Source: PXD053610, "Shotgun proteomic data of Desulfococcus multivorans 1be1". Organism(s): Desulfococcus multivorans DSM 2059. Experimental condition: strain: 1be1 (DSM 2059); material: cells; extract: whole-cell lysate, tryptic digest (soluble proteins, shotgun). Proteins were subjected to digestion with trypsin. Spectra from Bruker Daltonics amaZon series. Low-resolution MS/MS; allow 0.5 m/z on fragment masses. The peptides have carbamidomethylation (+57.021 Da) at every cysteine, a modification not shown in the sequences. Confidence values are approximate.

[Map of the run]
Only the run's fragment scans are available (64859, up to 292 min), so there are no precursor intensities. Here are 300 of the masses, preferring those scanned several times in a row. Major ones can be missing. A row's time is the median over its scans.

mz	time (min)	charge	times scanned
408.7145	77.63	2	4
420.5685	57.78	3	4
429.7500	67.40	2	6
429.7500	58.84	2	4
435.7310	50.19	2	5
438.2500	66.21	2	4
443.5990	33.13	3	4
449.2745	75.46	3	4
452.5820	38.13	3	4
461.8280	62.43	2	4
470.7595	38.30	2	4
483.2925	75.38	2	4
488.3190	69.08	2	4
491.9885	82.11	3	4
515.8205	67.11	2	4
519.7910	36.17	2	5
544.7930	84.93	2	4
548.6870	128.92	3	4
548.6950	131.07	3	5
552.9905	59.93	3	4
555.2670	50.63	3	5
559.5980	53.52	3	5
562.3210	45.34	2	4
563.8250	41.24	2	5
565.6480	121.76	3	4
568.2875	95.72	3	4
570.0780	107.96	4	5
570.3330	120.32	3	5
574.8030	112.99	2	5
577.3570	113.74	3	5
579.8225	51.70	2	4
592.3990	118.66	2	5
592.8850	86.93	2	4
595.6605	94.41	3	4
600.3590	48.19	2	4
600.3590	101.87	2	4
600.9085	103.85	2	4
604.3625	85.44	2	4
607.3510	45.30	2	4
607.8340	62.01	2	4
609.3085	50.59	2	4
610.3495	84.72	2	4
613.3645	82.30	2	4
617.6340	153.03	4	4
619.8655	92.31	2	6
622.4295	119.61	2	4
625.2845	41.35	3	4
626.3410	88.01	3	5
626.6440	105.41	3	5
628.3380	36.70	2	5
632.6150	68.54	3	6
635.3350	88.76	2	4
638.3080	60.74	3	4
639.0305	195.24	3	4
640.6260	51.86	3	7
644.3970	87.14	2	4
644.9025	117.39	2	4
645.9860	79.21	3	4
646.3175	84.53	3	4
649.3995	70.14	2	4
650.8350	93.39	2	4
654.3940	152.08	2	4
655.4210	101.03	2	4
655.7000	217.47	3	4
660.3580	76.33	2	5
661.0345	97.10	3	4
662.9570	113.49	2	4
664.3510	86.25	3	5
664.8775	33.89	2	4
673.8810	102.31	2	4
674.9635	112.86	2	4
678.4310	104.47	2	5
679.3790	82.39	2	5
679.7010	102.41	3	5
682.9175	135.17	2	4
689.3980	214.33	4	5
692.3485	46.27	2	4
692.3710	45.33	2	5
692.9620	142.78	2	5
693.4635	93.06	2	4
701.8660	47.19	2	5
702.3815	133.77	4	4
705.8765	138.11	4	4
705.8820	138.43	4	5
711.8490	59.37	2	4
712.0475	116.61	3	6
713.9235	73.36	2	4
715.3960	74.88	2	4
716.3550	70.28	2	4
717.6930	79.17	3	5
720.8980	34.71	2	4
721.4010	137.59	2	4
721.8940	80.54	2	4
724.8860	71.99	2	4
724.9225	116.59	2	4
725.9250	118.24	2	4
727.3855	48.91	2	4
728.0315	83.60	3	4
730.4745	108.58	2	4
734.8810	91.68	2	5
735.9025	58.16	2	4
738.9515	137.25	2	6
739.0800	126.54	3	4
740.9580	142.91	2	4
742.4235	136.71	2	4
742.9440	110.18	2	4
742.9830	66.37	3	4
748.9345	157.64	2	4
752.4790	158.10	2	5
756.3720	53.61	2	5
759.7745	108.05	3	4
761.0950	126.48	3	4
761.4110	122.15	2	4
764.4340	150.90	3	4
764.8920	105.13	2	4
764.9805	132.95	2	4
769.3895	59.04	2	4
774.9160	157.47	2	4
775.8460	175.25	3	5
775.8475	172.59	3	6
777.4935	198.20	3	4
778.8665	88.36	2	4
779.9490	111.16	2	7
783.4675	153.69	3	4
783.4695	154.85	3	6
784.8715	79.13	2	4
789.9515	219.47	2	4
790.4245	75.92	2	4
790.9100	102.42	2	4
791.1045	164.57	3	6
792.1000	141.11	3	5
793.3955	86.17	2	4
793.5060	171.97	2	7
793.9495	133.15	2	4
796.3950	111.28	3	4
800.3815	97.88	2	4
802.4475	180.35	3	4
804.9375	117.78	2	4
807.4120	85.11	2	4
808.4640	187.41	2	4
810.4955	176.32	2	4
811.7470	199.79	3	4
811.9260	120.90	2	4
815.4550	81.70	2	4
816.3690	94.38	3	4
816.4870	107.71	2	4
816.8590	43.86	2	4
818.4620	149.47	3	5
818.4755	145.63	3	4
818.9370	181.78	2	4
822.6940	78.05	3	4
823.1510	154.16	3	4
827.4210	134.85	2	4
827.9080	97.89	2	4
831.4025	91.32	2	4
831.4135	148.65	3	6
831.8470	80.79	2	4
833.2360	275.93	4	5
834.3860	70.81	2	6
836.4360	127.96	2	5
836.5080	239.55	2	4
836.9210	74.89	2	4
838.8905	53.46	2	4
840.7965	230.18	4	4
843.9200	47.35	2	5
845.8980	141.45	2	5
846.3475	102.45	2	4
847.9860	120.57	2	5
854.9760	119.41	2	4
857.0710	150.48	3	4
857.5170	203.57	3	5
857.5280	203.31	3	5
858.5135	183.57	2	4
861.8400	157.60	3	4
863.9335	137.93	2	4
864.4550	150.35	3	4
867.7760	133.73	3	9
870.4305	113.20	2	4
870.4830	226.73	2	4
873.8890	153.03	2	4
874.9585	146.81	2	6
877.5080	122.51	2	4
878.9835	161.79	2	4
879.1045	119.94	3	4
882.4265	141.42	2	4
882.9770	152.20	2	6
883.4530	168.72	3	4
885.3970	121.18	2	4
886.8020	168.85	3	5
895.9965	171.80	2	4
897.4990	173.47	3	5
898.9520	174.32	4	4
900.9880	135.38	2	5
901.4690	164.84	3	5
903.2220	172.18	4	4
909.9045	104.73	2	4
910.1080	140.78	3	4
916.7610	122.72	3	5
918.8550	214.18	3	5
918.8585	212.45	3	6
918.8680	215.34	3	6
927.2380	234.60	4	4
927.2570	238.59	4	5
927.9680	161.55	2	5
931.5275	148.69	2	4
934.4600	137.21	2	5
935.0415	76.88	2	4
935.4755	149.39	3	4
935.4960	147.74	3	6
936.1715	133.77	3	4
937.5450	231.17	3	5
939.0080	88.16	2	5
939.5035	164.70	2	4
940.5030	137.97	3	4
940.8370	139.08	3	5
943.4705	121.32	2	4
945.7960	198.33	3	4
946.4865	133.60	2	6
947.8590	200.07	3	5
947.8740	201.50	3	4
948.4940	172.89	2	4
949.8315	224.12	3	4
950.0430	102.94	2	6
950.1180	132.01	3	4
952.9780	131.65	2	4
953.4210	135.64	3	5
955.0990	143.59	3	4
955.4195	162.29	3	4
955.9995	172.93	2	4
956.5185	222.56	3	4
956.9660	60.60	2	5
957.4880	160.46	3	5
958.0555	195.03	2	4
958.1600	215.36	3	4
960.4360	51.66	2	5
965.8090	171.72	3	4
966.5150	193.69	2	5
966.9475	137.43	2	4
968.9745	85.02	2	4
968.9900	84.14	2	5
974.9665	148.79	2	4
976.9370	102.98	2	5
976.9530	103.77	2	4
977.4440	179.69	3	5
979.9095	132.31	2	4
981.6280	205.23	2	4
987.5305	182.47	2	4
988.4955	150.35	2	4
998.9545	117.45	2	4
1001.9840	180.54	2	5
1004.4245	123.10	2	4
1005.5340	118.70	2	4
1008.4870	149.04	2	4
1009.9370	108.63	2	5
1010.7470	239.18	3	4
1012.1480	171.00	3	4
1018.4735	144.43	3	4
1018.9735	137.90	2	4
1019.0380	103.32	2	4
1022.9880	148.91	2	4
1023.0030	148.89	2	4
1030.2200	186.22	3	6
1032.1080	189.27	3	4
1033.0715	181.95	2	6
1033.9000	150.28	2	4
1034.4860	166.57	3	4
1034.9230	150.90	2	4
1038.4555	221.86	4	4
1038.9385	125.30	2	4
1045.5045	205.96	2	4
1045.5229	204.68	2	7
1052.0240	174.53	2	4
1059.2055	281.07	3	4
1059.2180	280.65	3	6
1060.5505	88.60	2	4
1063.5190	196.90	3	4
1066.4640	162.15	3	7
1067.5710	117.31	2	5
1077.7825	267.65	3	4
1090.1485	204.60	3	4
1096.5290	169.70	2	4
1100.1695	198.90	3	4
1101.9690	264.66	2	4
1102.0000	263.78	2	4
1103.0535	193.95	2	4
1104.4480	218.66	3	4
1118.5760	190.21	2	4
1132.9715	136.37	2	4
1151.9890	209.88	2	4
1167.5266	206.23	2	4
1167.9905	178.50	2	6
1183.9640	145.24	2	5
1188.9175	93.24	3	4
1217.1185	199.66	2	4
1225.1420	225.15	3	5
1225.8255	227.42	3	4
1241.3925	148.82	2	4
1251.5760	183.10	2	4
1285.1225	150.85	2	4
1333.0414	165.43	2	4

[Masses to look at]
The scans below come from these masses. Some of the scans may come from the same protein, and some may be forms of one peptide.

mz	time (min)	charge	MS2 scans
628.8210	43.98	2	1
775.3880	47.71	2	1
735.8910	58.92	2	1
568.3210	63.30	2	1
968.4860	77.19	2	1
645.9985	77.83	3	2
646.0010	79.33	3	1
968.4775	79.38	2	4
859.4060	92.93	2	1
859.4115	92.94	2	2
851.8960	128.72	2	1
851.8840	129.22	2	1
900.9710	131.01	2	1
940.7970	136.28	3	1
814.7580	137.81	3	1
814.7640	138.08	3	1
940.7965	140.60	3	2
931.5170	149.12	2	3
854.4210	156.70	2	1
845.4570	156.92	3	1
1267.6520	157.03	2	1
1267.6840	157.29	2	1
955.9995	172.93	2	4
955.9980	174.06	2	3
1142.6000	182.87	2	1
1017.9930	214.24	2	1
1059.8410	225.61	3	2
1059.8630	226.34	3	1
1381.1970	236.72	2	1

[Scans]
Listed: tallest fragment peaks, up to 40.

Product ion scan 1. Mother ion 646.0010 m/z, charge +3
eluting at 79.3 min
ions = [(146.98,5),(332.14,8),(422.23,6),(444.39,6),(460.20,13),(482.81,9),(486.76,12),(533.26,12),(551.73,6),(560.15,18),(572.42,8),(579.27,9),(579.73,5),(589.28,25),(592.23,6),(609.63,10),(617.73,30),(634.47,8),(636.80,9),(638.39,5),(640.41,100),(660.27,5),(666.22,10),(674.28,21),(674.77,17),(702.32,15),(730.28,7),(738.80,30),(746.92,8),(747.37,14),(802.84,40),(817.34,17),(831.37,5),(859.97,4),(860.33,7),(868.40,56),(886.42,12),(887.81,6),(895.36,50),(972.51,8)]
Rank 1: SLNEGDRVTFDIEQGQK - confident
Source protein: Cold-shock DNA-binding domain protein (dsmv_1477, S7V8B2)
Peak identities:
y1: 146.98
y3: 332.14
y4: 460.20
y5: 589.28
y6: 702.32
y7: 817.34
y8++: 482.81
y9++: 533.26
y13++: 747.37
y15++: 868.40
y15+++: 579.27
b9: 972.51
b9++: 486.76
b10++: 560.15
b11++: 617.73
b12++: 674.28
b13++: 738.80
b14++: 802.84
b15++: 831.37
b16++: 895.36
b16-H2O++: 886.42

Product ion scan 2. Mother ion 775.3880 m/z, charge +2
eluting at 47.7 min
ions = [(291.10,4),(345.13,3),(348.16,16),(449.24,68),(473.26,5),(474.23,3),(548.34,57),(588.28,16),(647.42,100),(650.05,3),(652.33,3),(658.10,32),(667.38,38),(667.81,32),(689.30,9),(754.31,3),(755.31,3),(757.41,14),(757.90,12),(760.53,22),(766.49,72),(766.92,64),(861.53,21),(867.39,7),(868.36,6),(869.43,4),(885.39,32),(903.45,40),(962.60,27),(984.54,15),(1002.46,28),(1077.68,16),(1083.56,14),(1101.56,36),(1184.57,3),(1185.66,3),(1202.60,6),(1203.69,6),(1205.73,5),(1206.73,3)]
Rank 1: SEQQDTTIVVTGGSK - confident
Source protein: 3-oxoacyl-[acyl-carrier-protein] reductase (dsmv_2217, S7V3V7)
Peak identities:
y3: 291.10
y4: 348.16
y5: 449.24
y6: 548.34
y7: 647.42
y8: 760.53
y9: 861.53
y10: 962.60
y11: 1077.68
y12: 1205.73
y13++: 667.38
b3: 345.13
b4: 473.26
b5: 588.28
b6: 689.30
b8: 903.45
b9: 1002.46
b10: 1101.56
b11: 1202.60
b8-H2O: 885.39
b9-H2O: 984.54
b10-H2O: 1083.56
b11-H2O: 1184.57
b11-NH3: 1185.66
parent-H2O++: 766.49
b11 iso1: 1203.69
y12 iso1: 1206.73

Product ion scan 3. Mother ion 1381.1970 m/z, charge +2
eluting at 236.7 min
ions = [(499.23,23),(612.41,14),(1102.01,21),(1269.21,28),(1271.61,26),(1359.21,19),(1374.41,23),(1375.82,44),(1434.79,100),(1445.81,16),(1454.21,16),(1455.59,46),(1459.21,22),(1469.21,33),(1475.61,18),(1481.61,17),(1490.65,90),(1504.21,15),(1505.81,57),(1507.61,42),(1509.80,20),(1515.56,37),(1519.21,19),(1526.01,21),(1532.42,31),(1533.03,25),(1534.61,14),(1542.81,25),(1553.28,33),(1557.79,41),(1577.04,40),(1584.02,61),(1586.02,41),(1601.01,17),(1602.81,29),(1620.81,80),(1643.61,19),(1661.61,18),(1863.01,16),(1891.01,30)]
Rank 1: [-17.0265]-QILPCAAYLQGEYGINDLFIGVPVK - probable
Source protein: Malate dehydrogenase (mdh, S7TQA2)
Peak identities:
y5: 499.23
y6: 612.41
y12: 1271.61
y13: 1434.79
y15: 1620.81
y23++: 1269.21
b13: 1490.65
y15-H2O: 1602.81

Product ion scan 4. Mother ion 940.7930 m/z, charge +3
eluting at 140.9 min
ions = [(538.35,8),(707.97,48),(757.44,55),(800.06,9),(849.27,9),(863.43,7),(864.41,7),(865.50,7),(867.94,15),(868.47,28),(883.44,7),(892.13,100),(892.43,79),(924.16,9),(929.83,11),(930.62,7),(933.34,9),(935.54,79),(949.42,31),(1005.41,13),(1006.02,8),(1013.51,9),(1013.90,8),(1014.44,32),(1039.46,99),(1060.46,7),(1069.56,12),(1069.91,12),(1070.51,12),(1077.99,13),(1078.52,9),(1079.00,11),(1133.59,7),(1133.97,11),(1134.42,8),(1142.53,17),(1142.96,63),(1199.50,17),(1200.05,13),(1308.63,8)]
Rank 1: GYGFIEQENGPDVFVHHSGINATGFK - probable
Source protein: Cold-shock DNA-binding domain protein (dsmv_1477, S7V8B2)
Peak identities:
y13++: 707.97
y14++: 757.44
y16++: 863.43
y17++: 892.13
y18++: 949.42
y19++: 1013.90
y20++: 1077.99
y21++: 1142.53
b5: 538.35
b10-NH3: 1078.52

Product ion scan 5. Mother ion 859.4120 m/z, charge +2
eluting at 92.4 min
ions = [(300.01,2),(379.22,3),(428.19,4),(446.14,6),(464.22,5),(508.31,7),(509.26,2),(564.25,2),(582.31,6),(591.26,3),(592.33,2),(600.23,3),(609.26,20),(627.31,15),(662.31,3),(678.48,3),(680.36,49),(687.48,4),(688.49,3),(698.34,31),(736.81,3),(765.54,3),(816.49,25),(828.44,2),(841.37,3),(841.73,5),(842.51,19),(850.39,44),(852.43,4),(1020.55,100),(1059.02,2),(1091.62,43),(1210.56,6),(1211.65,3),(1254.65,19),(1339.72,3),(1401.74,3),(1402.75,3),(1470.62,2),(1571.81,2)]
Rank 1: TGSAFYAPASSAVEMTK - confident
Source protein: Malate dehydrogenase (mdh, S7TQA2)
Peak identities:
y3: 379.22
y4: 508.31
y6: 678.48
y7: 765.54
y8: 852.43
y10: 1020.55
y11: 1091.62
y12: 1254.65
y13: 1401.74
y14++: 736.81
b5: 464.22
b6: 627.31
b7: 698.34
b13: 1210.56
b14: 1339.72
b15: 1470.62
b16: 1571.81
b5-H2O: 446.14
b6-H2O: 609.26
b7-H2O: 680.36
parent-H2O++: 850.39
y4 iso1: 509.26
b13 iso1: 1211.65
y13 iso1: 1402.75

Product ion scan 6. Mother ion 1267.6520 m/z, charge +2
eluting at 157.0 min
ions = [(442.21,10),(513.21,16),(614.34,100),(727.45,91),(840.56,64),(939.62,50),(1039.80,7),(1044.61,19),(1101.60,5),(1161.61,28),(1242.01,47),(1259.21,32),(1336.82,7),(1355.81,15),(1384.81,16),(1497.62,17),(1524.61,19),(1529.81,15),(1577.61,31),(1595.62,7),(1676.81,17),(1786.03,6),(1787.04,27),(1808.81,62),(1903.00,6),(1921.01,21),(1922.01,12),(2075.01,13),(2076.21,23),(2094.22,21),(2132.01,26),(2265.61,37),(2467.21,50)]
Rank 1: IIGTNSYEETADSDVVIITAGIPR - probable
Source protein: Malate dehydrogenase (mdh, S7TQA2)
Peak identities:
y4: 442.21
y5: 513.21
y6: 614.34
y7: 727.45
y8: 840.56
y9: 939.62
y13: 1355.81
y17: 1786.03
b15: 1595.62
b18: 1921.01
b11-H2O: 1161.61
b16-H2O: 1676.81
b18-H2O: 1903.00
b20-H2O: 2075.01
b21-H2O or y20-H2O: 2132.01
b18 iso1: 1922.01

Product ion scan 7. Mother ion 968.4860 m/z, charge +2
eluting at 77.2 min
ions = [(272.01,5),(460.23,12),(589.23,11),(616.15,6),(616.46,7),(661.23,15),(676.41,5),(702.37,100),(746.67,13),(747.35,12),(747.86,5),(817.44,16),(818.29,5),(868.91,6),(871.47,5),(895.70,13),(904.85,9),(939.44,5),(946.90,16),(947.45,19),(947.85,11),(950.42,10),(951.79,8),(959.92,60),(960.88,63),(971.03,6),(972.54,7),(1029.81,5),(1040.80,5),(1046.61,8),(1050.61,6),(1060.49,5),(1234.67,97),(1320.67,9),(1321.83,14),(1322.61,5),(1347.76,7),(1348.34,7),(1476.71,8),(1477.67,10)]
Same neutral mass as scan 1, at another charge, but 2 min earlier. Shared peaks include scan 1's b9, b16++, y4, y5, y6, y7 and y13++.
Rank 1: SLNEGDRVTFDIEQGQK - confident
Source protein: Cold-shock DNA-binding domain protein (dsmv_1477, S7V8B2)
Peak identities:
y4: 460.23
y5: 589.23
y6: 702.37
y7: 817.44
y11: 1320.67
y11++: 661.23
y13++: 747.35
y15++: 868.91
b6: 616.46
b8: 871.47
b9: 972.54
b11: 1234.67
b12: 1347.76
b13: 1476.71
b16++: 895.70
y8-NH3: 947.45
parent-H2O++: 959.92
y7 iso1: 818.29

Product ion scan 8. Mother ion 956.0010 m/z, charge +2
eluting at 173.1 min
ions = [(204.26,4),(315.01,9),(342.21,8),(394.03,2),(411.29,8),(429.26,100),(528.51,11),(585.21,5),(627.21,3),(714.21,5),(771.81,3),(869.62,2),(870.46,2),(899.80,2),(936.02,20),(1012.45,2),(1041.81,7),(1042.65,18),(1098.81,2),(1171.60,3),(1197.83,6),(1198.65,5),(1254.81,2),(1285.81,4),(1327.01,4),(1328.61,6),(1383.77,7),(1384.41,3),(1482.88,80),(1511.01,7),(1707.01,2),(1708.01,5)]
Rank 1: ALCDVVLVDIVEGVPQGK - confident
Source protein: Malate dehydrogenase (mdh, S7TQA2)
Peak identities:
y2: 204.26
y4: 429.26
y5: 528.51
y6: 585.21
y10: 1041.81
b8: 870.46
b10: 1098.81
b11: 1197.83
b12: 1327.01
b13: 1383.77
b14: 1482.88
b16: 1708.01
y4-H2O: 411.29
b11 iso1: 1198.65

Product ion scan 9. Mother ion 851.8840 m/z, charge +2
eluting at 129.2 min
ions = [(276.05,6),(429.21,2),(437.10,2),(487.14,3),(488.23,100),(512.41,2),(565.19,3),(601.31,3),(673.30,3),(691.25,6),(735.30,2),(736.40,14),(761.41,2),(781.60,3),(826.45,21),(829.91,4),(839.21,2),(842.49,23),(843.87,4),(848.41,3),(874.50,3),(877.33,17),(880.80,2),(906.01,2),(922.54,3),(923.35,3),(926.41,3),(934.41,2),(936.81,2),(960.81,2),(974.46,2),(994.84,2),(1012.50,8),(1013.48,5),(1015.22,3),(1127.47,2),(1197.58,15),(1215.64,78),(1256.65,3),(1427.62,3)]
Rank 1: EAFVEDWPQIPDEK - confident
Source protein: Aldehyde ferredoxin oxidoreductase (dsmv_2380, S7V1W3)
Peak identities:
y2: 276.05
y4: 488.23
y5: 601.31
y7: 826.45
y8: 1012.50
y10: 1256.65
b6: 691.25
b7: 877.33
b8: 974.46
b10: 1215.64
b12: 1427.62
b4-H2O: 429.21
b6-H2O: 673.30
b10-H2O: 1197.58
parent-H2O++: 842.49
y8 iso1: 1013.48

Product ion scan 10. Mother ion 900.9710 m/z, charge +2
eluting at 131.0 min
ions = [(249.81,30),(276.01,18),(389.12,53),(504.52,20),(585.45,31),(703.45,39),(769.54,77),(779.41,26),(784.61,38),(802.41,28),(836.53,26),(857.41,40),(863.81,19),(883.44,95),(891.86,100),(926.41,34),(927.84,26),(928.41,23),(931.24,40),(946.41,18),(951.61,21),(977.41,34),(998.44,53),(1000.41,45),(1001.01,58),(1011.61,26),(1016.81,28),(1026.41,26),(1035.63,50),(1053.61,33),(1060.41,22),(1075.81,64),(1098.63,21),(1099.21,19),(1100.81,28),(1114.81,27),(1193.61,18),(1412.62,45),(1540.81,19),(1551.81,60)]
Rank 1: LHELDLDYVAQDLEK - probable
Source protein: Aldehyde ferredoxin oxidoreductase (dsmv_2380, S7V1W3)
Peak identities:
y2: 276.01
y3: 389.12
y4: 504.52
y6: 703.45
y7: 802.41
y10: 1193.61
b7: 836.53
b9: 1098.63
b10++: 585.45
b12: 1412.62
parent-H2O++: 891.86

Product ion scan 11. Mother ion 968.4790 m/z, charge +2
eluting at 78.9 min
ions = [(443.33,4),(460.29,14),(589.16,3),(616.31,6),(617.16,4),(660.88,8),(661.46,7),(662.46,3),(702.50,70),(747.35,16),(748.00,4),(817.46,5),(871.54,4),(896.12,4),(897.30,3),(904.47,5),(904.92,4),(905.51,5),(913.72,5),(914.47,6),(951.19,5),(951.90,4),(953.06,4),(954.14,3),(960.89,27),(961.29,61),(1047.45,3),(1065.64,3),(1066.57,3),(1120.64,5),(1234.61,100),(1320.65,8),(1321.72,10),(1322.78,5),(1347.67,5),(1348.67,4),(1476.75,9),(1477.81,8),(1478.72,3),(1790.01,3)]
The same precursor as scan 7, but 2 min later. Shared peaks include scan 7's b12, b13, y4, y6, y7, y11, y11++ and y13++.
Rank 1: SLNEGDRVTFDIEQGQK - confident
Source protein: Cold-shock DNA-binding domain protein (dsmv_1477, S7V8B2)
Peak identities:
y4: 460.29
y6: 702.50
y7: 817.46
y9: 1065.64
y11: 1320.65
y11++: 660.88
y13++: 747.35
b6: 616.31
b8: 871.54
b11: 1234.61
b12: 1347.67
b13: 1476.75
b16: 1790.01
y4-NH3: 443.33
b12 iso1: 1348.67
b13 iso1: 1477.81

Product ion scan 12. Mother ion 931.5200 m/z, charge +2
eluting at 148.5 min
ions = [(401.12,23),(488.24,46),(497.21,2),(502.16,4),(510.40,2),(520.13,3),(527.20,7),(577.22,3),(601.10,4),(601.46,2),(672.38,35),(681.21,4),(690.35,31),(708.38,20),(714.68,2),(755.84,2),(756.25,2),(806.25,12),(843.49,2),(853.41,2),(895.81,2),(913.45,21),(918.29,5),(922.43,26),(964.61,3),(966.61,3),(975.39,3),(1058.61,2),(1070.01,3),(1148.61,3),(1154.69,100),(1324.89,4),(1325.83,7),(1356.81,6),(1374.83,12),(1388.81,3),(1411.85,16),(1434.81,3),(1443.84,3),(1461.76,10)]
Rank 1: YSTVSGIPITELISPER - confident
Source protein: Malate dehydrogenase (mdh, S7TQA2)
Peak identities:
y3: 401.12
y4: 488.24
y5: 601.46
y6: 714.68
y7: 843.49
y10: 1154.69
y12: 1324.89
y13: 1411.85
y15++: 806.25
b7: 708.38
b11: 1148.61
b13: 1374.83
b14: 1461.76
b5-H2O: 520.13
b6-H2O: 577.22
b7-H2O: 690.35
b13-H2O: 1356.81
b14-H2O: 1443.84
a5: 510.40
parent-H2O++: 922.43

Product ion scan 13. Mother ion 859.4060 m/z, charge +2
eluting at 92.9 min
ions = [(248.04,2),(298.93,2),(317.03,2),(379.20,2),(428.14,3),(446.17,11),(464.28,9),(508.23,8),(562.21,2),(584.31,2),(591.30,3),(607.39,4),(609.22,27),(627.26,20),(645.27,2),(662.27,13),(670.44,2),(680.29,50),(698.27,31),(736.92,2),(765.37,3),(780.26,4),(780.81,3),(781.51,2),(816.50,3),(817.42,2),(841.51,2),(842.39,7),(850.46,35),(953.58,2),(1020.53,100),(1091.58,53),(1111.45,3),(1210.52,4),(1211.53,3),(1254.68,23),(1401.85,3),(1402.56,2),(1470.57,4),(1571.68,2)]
The same precursor as scan 5 and at about the same time. Shared peaks include scan 5's y3, y4, y7, y10, y11, y12, y13 and y14++.
Rank 1: TGSAFYAPASSAVEMTK - confident
Source protein: Malate dehydrogenase (mdh, S7TQA2)
Peak identities:
y2: 248.04
y3: 379.20
y4: 508.23
y5: 607.39
y7: 765.37
y10: 1020.53
y11: 1091.58
y12: 1254.68
y13: 1401.85
y14++: 736.92
y15++: 780.26
b4: 317.03
b5: 464.28
b6: 627.26
b7: 698.27
b10: 953.58
b12: 1111.45
b13: 1210.52
b15: 1470.57
b16: 1571.68
b5-H2O: 446.17
b6-H2O: 609.22
b7-H2O: 680.29
parent-H2O++: 850.46
b13 iso1: 1211.53

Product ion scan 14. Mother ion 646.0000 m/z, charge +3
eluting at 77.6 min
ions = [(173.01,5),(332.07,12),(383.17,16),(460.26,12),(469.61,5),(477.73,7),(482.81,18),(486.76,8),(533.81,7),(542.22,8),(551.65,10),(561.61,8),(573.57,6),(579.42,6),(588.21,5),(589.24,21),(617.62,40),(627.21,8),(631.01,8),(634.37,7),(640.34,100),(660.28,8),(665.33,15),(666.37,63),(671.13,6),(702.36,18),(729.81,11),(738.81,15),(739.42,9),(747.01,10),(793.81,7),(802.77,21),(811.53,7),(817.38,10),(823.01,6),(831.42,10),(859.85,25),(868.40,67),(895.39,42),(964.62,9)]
Same precursor as scan 1, but 2 min earlier. The peaks in common include that scan's y4, y5, y6, y7, y8++, y13++, y15++ and y15+++.
Rank 1: SLNEGDRVTFDIEQGQK - confident
Source protein: Cold-shock DNA-binding domain protein (dsmv_1477, S7V8B2)
Peak identities:
y3: 332.07
y4: 460.26
y5: 589.24
y6: 702.36
y7: 817.38
y8++: 482.81
y13++: 747.01
y14++: 811.53
y15++: 868.40
y15+++: 579.42
b9++: 486.76
b13++: 738.81
b15++: 831.42
b16++: 895.39
b9-H2O++: 477.73
b12-H2O++: 665.33
b13-H2O++: 729.81
b14-H2O++: 793.81
a6: 588.21
b10-H2O++ or b10-NH3++: 551.65
y15-NH3++ or y15-H2O++: 859.85
parent-H2O+++: 640.34

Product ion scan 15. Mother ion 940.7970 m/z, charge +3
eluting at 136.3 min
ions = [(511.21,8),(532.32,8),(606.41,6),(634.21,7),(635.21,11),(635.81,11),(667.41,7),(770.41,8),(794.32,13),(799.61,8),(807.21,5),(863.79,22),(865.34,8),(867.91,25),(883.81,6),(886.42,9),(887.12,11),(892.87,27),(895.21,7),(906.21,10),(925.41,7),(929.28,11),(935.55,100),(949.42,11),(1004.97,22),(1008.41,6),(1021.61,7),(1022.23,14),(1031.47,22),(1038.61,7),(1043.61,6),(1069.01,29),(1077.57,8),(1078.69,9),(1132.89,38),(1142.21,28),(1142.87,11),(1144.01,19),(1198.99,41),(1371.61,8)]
The same precursor as scan 4, but 5 min earlier. Shared peaks include scan 4's y16++, y18++ and y21++.
Rank 1: GYGFIEQENGPDVFVHHSGINATGFK - probable
Source protein: Cold-shock DNA-binding domain protein (dsmv_1477, S7V8B2)
Peak identities:
y10: 1031.47
y12++: 634.21
y16++: 863.79
y18++: 949.42
y21++: 1142.21
y22++: 1198.99
y22+++: 799.61
b6: 667.41
b9: 1038.61
b16++: 895.21
y21-H2O++: 1132.89
b16-H2O++ or b25-H2O+++: 886.42
y20-NH3++ or y20-H2O++: 1069.01

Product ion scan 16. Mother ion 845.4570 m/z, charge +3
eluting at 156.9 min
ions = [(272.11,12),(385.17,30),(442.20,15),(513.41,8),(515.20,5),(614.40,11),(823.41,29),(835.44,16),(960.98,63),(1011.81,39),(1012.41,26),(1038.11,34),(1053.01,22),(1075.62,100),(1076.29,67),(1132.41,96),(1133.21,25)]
The same neutral mass as scan 6, in a different charge state and at about the same time. Shared peaks include that scan's y4, y5 and y6.
Rank 1: IIGTNSYEETADSDVVIITAGIPR - possible
Source protein: Malate dehydrogenase (mdh, S7TQA2), if the peptide is right
Peak identities:
y2: 272.11
y4: 442.20
y5: 513.41
y6: 614.40
b18++: 960.98
b19++: 1011.81
b22++: 1132.41
y8-NH3: 823.41
b20-H2O++: 1038.11
y3 or b4: 385.17
y20++ or b21++: 1075.62

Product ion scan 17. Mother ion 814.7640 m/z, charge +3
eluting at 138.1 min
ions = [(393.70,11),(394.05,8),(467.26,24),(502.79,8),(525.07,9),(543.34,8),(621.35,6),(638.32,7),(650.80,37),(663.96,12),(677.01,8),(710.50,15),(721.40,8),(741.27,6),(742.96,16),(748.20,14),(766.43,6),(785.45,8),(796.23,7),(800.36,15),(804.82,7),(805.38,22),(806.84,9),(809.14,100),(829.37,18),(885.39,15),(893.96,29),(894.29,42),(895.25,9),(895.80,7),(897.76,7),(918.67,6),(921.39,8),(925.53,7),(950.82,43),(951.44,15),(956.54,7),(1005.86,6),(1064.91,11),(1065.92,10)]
Rank 1: ISITQIEGNWPQAAFPNREDR - probable
Source protein: Aldehyde ferredoxin oxidoreductase (dsmv_2380, S7V1W3)
Peak identities:
y7++: 467.26
y8++: 502.79
y11++: 650.80
y15++: 894.29
y16++: 950.82
y17+++: 677.01
y18++: 1064.91
y18+++: 710.50
y19+++: 748.20
b5: 543.34
b7: 785.45
b9: 956.54
b6-H2O: 638.32
b17-H2O++: 925.53
y14++ or b15++: 829.37
parent-H2O+++: 809.14

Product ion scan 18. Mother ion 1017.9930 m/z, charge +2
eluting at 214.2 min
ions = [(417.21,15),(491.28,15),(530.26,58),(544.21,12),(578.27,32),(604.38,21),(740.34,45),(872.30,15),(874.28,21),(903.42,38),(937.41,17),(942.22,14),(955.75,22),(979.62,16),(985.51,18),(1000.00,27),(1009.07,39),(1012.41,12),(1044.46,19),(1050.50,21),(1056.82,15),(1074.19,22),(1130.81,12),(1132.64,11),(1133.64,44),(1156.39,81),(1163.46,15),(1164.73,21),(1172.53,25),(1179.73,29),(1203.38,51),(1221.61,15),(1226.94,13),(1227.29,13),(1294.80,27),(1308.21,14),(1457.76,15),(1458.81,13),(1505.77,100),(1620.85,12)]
Rank 1: LGMLDPLYFLMYSTNEK - confident
Source protein: Aldehyde ferredoxin oxidoreductase (dsmv_2380, S7V1W3)
Peak identities:
y4: 491.28
y5: 578.27
y7: 872.30
y8: 985.51
y9: 1132.64
y12: 1505.77
y13: 1620.85
b5: 530.26
b7: 740.34
b8: 903.42
b9: 1050.50
b10: 1163.46
b11: 1294.80
b12: 1457.76
parent-H2O++: 1009.07
b12 iso1: 1458.81

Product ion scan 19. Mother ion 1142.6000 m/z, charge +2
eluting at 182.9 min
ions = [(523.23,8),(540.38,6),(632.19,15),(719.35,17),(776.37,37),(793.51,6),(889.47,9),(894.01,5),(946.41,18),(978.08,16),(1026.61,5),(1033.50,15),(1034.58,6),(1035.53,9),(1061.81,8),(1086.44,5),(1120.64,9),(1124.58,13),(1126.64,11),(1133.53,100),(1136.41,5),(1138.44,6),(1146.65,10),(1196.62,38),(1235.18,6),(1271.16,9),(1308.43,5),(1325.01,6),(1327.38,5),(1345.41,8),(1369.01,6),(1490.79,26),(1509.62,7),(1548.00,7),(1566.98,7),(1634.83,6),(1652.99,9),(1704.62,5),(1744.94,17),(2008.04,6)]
Rank 1: NTNPLPGVMTILSGIGSPQEMK - confident
Source protein: Aldehyde ferredoxin oxidoreductase (dsmv_2380, S7V1W3)
Peak identities:
y5: 632.19
y6: 719.35
y7: 776.37
y8: 889.47
y9: 946.41
y10: 1033.50
y11: 1146.65
y17: 1744.94
y19++: 978.08
y20++: 1035.53
b5: 540.38
b8: 793.51
b17: 1652.99
b5-NH3: 523.23
b11-H2O: 1120.64
b15-H2O: 1490.79
b16-H2O: 1548.00
b17-H2O: 1634.83
parent-H2O++: 1133.53
y10 iso1: 1034.58

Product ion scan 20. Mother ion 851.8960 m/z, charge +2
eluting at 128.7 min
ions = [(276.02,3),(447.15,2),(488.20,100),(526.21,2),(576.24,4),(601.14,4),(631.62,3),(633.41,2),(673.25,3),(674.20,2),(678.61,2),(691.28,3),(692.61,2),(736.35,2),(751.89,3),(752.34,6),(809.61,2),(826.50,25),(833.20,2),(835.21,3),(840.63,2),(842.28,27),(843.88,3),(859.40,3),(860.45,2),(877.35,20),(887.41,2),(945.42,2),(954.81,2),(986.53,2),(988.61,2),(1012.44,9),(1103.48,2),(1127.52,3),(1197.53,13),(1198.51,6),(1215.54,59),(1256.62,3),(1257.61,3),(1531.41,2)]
Same precursor as scan 9. Shared peaks include that scan's b6, b7, b10, y2, y4, y7, y8 and y10.
Rank 1: EAFVEDWPQIPDEK - confident
Source protein: Aldehyde ferredoxin oxidoreductase (dsmv_2380, S7V1W3)
Peak identities:
y2: 276.02
y4: 488.20
y7: 826.50
y8: 1012.44
y9: 1127.52
y10: 1256.62
y12++: 752.34
b4: 447.15
b5: 576.24
b6: 691.28
b7: 877.35
b10: 1215.54
b6-H2O: 673.25
b7-H2O: 859.40
b10-H2O: 1197.53

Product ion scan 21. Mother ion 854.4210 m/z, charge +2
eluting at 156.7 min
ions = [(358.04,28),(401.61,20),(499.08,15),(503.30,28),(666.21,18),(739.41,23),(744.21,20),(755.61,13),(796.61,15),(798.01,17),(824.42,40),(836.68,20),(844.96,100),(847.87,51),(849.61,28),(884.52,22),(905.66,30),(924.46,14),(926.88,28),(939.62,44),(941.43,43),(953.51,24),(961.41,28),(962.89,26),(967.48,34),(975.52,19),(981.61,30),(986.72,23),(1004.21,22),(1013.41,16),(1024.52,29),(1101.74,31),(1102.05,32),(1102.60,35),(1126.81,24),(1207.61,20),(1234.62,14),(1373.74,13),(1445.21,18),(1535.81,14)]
Rank 1: EGIGDVLAEGTYWAAR - probable
Source protein: Aldehyde ferredoxin oxidoreductase (dsmv_2380, S7V1W3)
Peak identities:
y4: 503.30
y7: 824.42
y8: 953.51
y9: 1024.52
b9: 884.52
b10: 941.43
b13-H2O: 1373.74
parent-H2O++: 844.96

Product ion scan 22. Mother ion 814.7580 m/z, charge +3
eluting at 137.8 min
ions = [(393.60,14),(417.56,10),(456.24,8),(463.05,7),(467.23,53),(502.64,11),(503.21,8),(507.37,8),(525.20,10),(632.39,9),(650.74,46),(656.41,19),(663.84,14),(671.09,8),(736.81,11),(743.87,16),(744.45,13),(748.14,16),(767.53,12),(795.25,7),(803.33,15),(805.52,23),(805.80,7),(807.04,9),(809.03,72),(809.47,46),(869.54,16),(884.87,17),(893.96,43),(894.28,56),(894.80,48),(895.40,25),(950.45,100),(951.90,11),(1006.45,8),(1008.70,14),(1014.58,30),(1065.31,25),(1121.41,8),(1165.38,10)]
The same precursor as scan 17 and at about the same time. Shared peaks include scan 17's y7++, y11++, y15++, y16++, y18++ and y19+++.
Rank 1: ISITQIEGNWPQAAFPNREDR - confident
Source protein: Aldehyde ferredoxin oxidoreductase (dsmv_2380, S7V1W3)
Peak identities:
y7++: 467.23
y11++: 650.74
y12++: 743.87
y15++: 894.28
y16++: 950.45
y17++: 1014.58
y18++: 1065.31
y19++: 1121.41
y19+++: 748.14
y20++: 1165.38
b6: 656.41
y15-H2O++: 884.87
b5-H2O: 525.20
b7-H2O: 767.53
y6++ or b7++: 393.60
parent-H2O+++: 809.03

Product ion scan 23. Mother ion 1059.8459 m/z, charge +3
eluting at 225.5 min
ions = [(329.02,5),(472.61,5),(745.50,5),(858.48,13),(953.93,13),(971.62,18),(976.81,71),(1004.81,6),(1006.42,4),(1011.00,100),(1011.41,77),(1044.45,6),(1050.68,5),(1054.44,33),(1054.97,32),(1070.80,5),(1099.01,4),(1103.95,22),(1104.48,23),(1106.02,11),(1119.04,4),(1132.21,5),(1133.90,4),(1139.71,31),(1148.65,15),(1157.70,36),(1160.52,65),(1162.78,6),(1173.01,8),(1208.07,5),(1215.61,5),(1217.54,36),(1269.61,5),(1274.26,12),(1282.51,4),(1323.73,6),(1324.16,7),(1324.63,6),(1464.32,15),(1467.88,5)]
Rank 1: YSPNAVLIIVSNPLDAMCHVAFETSGFPK - probable
Source protein: Malate dehydrogenase (mdh, S7TQA2)
Peak identities:
y17++: 953.93
y18++: 1011.00
y19++: 1054.97
y20++: 1104.48
y21++: 1160.52
y22++: 1217.54
y27++: 1464.32
y27+++: 976.81
b7: 745.50
b8: 858.48
b9: 971.62
b10: 1070.80
b11: 1157.70
b21++: 1133.90
b27++: 1467.88
y22-H2O++: 1208.07
b11-H2O: 1139.71

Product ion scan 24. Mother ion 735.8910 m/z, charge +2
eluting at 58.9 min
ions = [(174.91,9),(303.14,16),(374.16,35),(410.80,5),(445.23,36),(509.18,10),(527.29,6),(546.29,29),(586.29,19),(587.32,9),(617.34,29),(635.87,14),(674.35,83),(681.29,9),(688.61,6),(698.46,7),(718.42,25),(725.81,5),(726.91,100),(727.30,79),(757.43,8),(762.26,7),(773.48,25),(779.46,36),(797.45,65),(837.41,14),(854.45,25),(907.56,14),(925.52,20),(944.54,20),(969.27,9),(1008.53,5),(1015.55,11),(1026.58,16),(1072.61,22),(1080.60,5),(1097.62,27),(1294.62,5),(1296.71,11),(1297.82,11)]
Rank 1: VTVVGAGNVGATAAQR - confident
Source protein: Malate dehydrogenase (mdh, S7TQA2)
Peak identities:
y2: 303.14
y3: 374.16
y4: 445.23
y5: 546.29
y6: 617.34
y7: 674.35
y8: 773.48
y10: 944.54
y11: 1015.55
y12: 1072.61
y13++: 586.29
y14++: 635.87
b6: 527.29
b8: 698.46
b9: 797.45
b10: 854.45
b11: 925.52
b12: 1026.58
b13: 1097.62
b15: 1296.71
b6-H2O: 509.18
b8-NH3: 681.29
b9-H2O: 779.46
b10-NH3: 837.41
b11-H2O: 907.56
b12-H2O: 1008.53
b13-NH3: 1080.60
parent-H2O++: 726.91
b15 iso1: 1297.82

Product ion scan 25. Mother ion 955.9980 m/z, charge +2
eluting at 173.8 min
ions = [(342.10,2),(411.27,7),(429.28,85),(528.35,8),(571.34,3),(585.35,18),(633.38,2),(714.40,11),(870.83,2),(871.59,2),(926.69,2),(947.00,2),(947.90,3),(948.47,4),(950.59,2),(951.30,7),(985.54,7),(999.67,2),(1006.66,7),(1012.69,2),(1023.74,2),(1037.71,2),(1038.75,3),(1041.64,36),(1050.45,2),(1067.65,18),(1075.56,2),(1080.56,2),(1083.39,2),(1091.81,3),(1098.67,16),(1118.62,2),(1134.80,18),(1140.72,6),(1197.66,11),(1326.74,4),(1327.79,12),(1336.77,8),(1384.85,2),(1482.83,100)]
Same precursor as scan 8. Recurring here: that scan's b10, b11, b12, b14, y4, y5, y6 and y10.
Rank 1: ALCDVVLVDIVEGVPQGK - probable
Source protein: Malate dehydrogenase (mdh, S7TQA2)
Peak identities:
y4: 429.28
y5: 528.35
y6: 585.35
y7: 714.40
y10: 1041.64
y11: 1140.72
b9: 985.54
b10: 1098.67
b11: 1197.66
b12: 1326.74
b14: 1482.83
y4-H2O: 411.27
b10-H2O: 1080.56
parent-H2O++: 947.00

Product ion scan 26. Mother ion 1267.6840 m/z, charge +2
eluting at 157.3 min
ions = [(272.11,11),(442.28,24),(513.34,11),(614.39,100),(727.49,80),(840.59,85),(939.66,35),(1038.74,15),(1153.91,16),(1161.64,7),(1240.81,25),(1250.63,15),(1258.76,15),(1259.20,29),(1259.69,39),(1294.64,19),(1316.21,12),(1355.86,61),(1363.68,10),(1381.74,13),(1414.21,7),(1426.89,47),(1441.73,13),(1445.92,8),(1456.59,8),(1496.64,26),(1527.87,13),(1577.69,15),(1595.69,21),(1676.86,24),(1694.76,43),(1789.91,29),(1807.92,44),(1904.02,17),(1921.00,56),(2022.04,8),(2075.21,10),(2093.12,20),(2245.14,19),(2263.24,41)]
Same precursor as scan 6 and at about the same time. Shared peaks include that scan's b18, y4, y5, y6, y7, y8, y9 and y13.
Rank 1: IIGTNSYEETADSDVVIITAGIPR - confident
Source protein: Malate dehydrogenase (mdh, S7TQA2)
Peak identities:
y2: 272.11
y4: 442.28
y5: 513.34
y6: 614.39
y7: 727.49
y8: 840.59
y9: 939.66
y10: 1038.74
y11: 1153.91
y12: 1240.81
y13: 1355.86
y14: 1426.89
y15: 1527.87
b12: 1294.64
b13: 1381.74
b14: 1496.64
b15: 1595.69
b16: 1694.76
b17: 1807.92
b18: 1921.00
b19: 2022.04
b20: 2093.12
b22: 2263.24
b11-H2O: 1161.64
b13-H2O: 1363.68
b15-H2O: 1577.69
b16-H2O: 1676.86
b17-H2O: 1789.91
b18-NH3: 1904.02
b20-H2O: 2075.21
b22-H2O: 2245.14
parent-H2O++: 1258.76

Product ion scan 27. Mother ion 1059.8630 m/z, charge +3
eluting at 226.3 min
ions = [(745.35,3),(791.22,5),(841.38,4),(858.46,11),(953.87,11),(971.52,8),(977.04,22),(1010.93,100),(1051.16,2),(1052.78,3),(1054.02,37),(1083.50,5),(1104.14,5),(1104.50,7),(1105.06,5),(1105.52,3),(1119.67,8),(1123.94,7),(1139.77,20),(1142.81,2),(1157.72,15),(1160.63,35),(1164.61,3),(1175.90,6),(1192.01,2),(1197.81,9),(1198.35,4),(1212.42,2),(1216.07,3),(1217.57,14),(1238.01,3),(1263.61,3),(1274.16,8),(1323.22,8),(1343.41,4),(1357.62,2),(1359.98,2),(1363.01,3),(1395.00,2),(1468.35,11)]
The same precursor as scan 23. Shared peaks include that scan's b8, b9, b11, y17++, y18++, y20++, y21++ and y22++.
Rank 1: YSPNAVLIIVSNPLDAMCHVAFETSGFPK - probable
Source protein: Malate dehydrogenase (mdh, S7TQA2)
Peak identities:
y17++: 953.87
y18++: 1010.93
y20++: 1104.14
y21++: 1160.63
y22++: 1217.57
y24++: 1323.22
b7: 745.35
b8: 858.46
b9: 971.52
b11: 1157.72
b8-NH3: 841.38
b11-H2O: 1139.77
parent-H2O+++: 1054.02

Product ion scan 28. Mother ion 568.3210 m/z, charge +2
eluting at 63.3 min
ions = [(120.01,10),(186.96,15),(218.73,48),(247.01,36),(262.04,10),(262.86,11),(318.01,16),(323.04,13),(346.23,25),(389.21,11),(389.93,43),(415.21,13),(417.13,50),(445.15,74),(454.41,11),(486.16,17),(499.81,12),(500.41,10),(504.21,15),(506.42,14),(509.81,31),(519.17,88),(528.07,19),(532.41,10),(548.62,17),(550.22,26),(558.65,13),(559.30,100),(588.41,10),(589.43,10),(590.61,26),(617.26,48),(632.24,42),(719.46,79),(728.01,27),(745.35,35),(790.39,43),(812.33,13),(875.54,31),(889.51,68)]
Rank 1: VFVASIEQSR - confident
Source protein: Aldehyde ferredoxin oxidoreductase (dsmv_2380, S7V1W3)
Peak identities:
y2: 262.04
y3: 389.93
y4: 519.17
y5: 632.24
y6: 719.46
y7: 790.39
y8: 889.51
y8++: 445.15
b2: 247.01
b3: 346.23
b4: 417.13
b5: 504.21
b6: 617.26
b5-H2O: 486.16
a3: 318.01
a4: 389.21
parent-H2O++: 559.30
F immonium: 120.01

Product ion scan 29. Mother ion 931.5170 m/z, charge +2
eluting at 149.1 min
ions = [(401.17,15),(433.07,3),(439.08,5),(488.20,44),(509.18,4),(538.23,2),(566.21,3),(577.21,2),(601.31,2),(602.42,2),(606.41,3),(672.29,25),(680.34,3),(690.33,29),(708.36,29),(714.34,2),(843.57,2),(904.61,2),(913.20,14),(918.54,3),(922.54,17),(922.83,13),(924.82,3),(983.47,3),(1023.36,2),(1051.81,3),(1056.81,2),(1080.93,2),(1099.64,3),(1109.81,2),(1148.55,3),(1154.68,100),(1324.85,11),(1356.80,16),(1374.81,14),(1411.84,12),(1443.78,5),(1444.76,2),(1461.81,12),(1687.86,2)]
Same precursor as scan 12. The peaks in common include that scan's y3, y4, y5, y6, y7, y10, y12 and y13.
Rank 1: YSTVSGIPITELISPER - confident
Source protein: Malate dehydrogenase (mdh, S7TQA2)
Peak identities:
y3: 401.17
y4: 488.20
y5: 601.31
y6: 714.34
y7: 843.57
y10: 1154.68
y12: 1324.85
y13: 1411.84
b5: 538.23
b7: 708.36
b9: 918.54
b11: 1148.55
b13: 1374.81
b14: 1461.81
b16: 1687.86
b6-H2O: 577.21
b7-H2O: 690.33
b13-H2O: 1356.80
b14-H2O: 1443.78
a7: 680.34
parent-H2O++: 922.54
b14-H2O iso1: 1444.76

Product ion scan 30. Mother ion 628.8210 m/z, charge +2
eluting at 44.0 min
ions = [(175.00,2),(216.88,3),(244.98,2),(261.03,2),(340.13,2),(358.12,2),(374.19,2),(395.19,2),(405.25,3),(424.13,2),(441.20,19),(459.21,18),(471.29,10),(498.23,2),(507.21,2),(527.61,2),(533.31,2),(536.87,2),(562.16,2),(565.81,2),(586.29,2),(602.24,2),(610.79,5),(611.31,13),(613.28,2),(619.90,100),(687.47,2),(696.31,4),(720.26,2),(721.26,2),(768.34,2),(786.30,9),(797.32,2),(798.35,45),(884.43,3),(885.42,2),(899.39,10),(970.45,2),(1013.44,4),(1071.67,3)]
Rank 1: GQTATPDDPLNK - confident
Source protein: CBS domain containing protein (dsmv_3625, S7UFD9)
Peak identities:
y3: 374.19
y4: 471.29
y5: 586.29
y7: 798.35
y8: 899.39
y9: 970.45
b4: 358.12
b5: 459.21
b8: 786.30
b4-H2O: 340.13
b5-H2O: 441.20
b8-H2O: 768.34
parent-H2O++: 619.90

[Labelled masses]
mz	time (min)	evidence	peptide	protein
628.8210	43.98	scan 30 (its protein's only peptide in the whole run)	GQTATPDDPLNK	CBS domain containing protein (S7UFD9) (rests on one peptide)
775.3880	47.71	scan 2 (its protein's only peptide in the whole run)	SEQQDTTIVVTGGSK	3-oxoacyl-[acyl-carrier-protein] reductase (S7V3V7) (rests on one peptide)
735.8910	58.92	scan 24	VTVVGAGNVGATAAQR	mdh
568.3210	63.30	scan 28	VFVASIEQSR	Aldehyde ferredoxin oxidoreductase (S7V1W3)
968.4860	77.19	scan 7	SLNEGDRVTFDIEQGQK	Cold-shock DNA-binding domain protein (S7V8B2)
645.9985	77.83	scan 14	SLNEGDRVTFDIEQGQK	Cold-shock DNA-binding domain protein (S7V8B2)
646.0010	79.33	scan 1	SLNEGDRVTFDIEQGQK	Cold-shock DNA-binding domain protein (S7V8B2)
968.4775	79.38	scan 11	SLNEGDRVTFDIEQGQK	Cold-shock DNA-binding domain protein (S7V8B2)
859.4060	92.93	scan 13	TGSAFYAPASSAVEMTK	mdh
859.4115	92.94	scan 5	TGSAFYAPASSAVEMTK	mdh
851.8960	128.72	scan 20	EAFVEDWPQIPDEK	Aldehyde ferredoxin oxidoreductase (S7V1W3)
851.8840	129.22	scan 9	EAFVEDWPQIPDEK	Aldehyde ferredoxin oxidoreductase (S7V1W3)
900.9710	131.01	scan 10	LHELDLDYVAQDLEK	Aldehyde ferredoxin oxidoreductase (S7V1W3)
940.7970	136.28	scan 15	GYGFIEQENGPDVFVHHSGINATGFK	Cold-shock DNA-binding domain protein (S7V8B2)
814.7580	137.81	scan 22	ISITQIEGNWPQAAFPNREDR	Aldehyde ferredoxin oxidoreductase (S7V1W3)
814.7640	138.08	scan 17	ISITQIEGNWPQAAFPNREDR	Aldehyde ferredoxin oxidoreductase (S7V1W3)
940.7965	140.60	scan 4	GYGFIEQENGPDVFVHHSGINATGFK	Cold-shock DNA-binding domain protein (S7V8B2)
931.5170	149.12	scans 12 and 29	YSTVSGIPITELISPER	mdh
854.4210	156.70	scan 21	EGIGDVLAEGTYWAAR	Aldehyde ferredoxin oxidoreductase (S7V1W3)
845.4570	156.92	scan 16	IIGTNSYEETADSDVVIITAGIPR (uncertain)	mdh, if the peptide is right
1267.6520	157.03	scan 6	IIGTNSYEETADSDVVIITAGIPR	mdh
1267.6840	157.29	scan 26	IIGTNSYEETADSDVVIITAGIPR	mdh
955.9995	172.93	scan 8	ALCDVVLVDIVEGVPQGK	mdh
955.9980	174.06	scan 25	ALCDVVLVDIVEGVPQGK	mdh
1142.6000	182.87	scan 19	NTNPLPGVMTILSGIGSPQEMK	Aldehyde ferredoxin oxidoreductase (S7V1W3)
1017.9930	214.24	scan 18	LGMLDPLYFLMYSTNEK	Aldehyde ferredoxin oxidoreductase (S7V1W3)
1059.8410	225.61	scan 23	YSPNAVLIIVSNPLDAMCHVAFETSGFPK	mdh
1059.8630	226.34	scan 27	YSPNAVLIIVSNPLDAMCHVAFETSGFPK	mdh
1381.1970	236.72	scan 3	[-17.0265]-QILPCAAYLQGEYGINDLFIGVPVK	mdh

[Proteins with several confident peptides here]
- Scans 1, 4, 7, 11, 14 and 15: 2 peptides of Cold-shock DNA-binding domain protein (dsmv_1477, S7V8B2). These scans cover residues 14-56 of its 66 residues.
- Scans 3, 5, 6, 8, 12, 13, 23, 24, 25, 26, 27 and 29: 7 peptides of Malate dehydrogenase (mdh, S7TQA2). These scans cover residues 5-20, 25-42, 59-82, 109-137, 185-201, 222-238 and 246-270 of its 310 residues. Scan 16 may belong here too.
- Scans 9, 10, 17, 18, 19, 20, 21, 22 and 28: 7 peptides of Aldehyde ferredoxin oxidoreductase (dsmv_2380, S7V1W3). These scans cover residues 172-181, 232-253, 400-415, 439-490 and 633-647 of its 665 residues.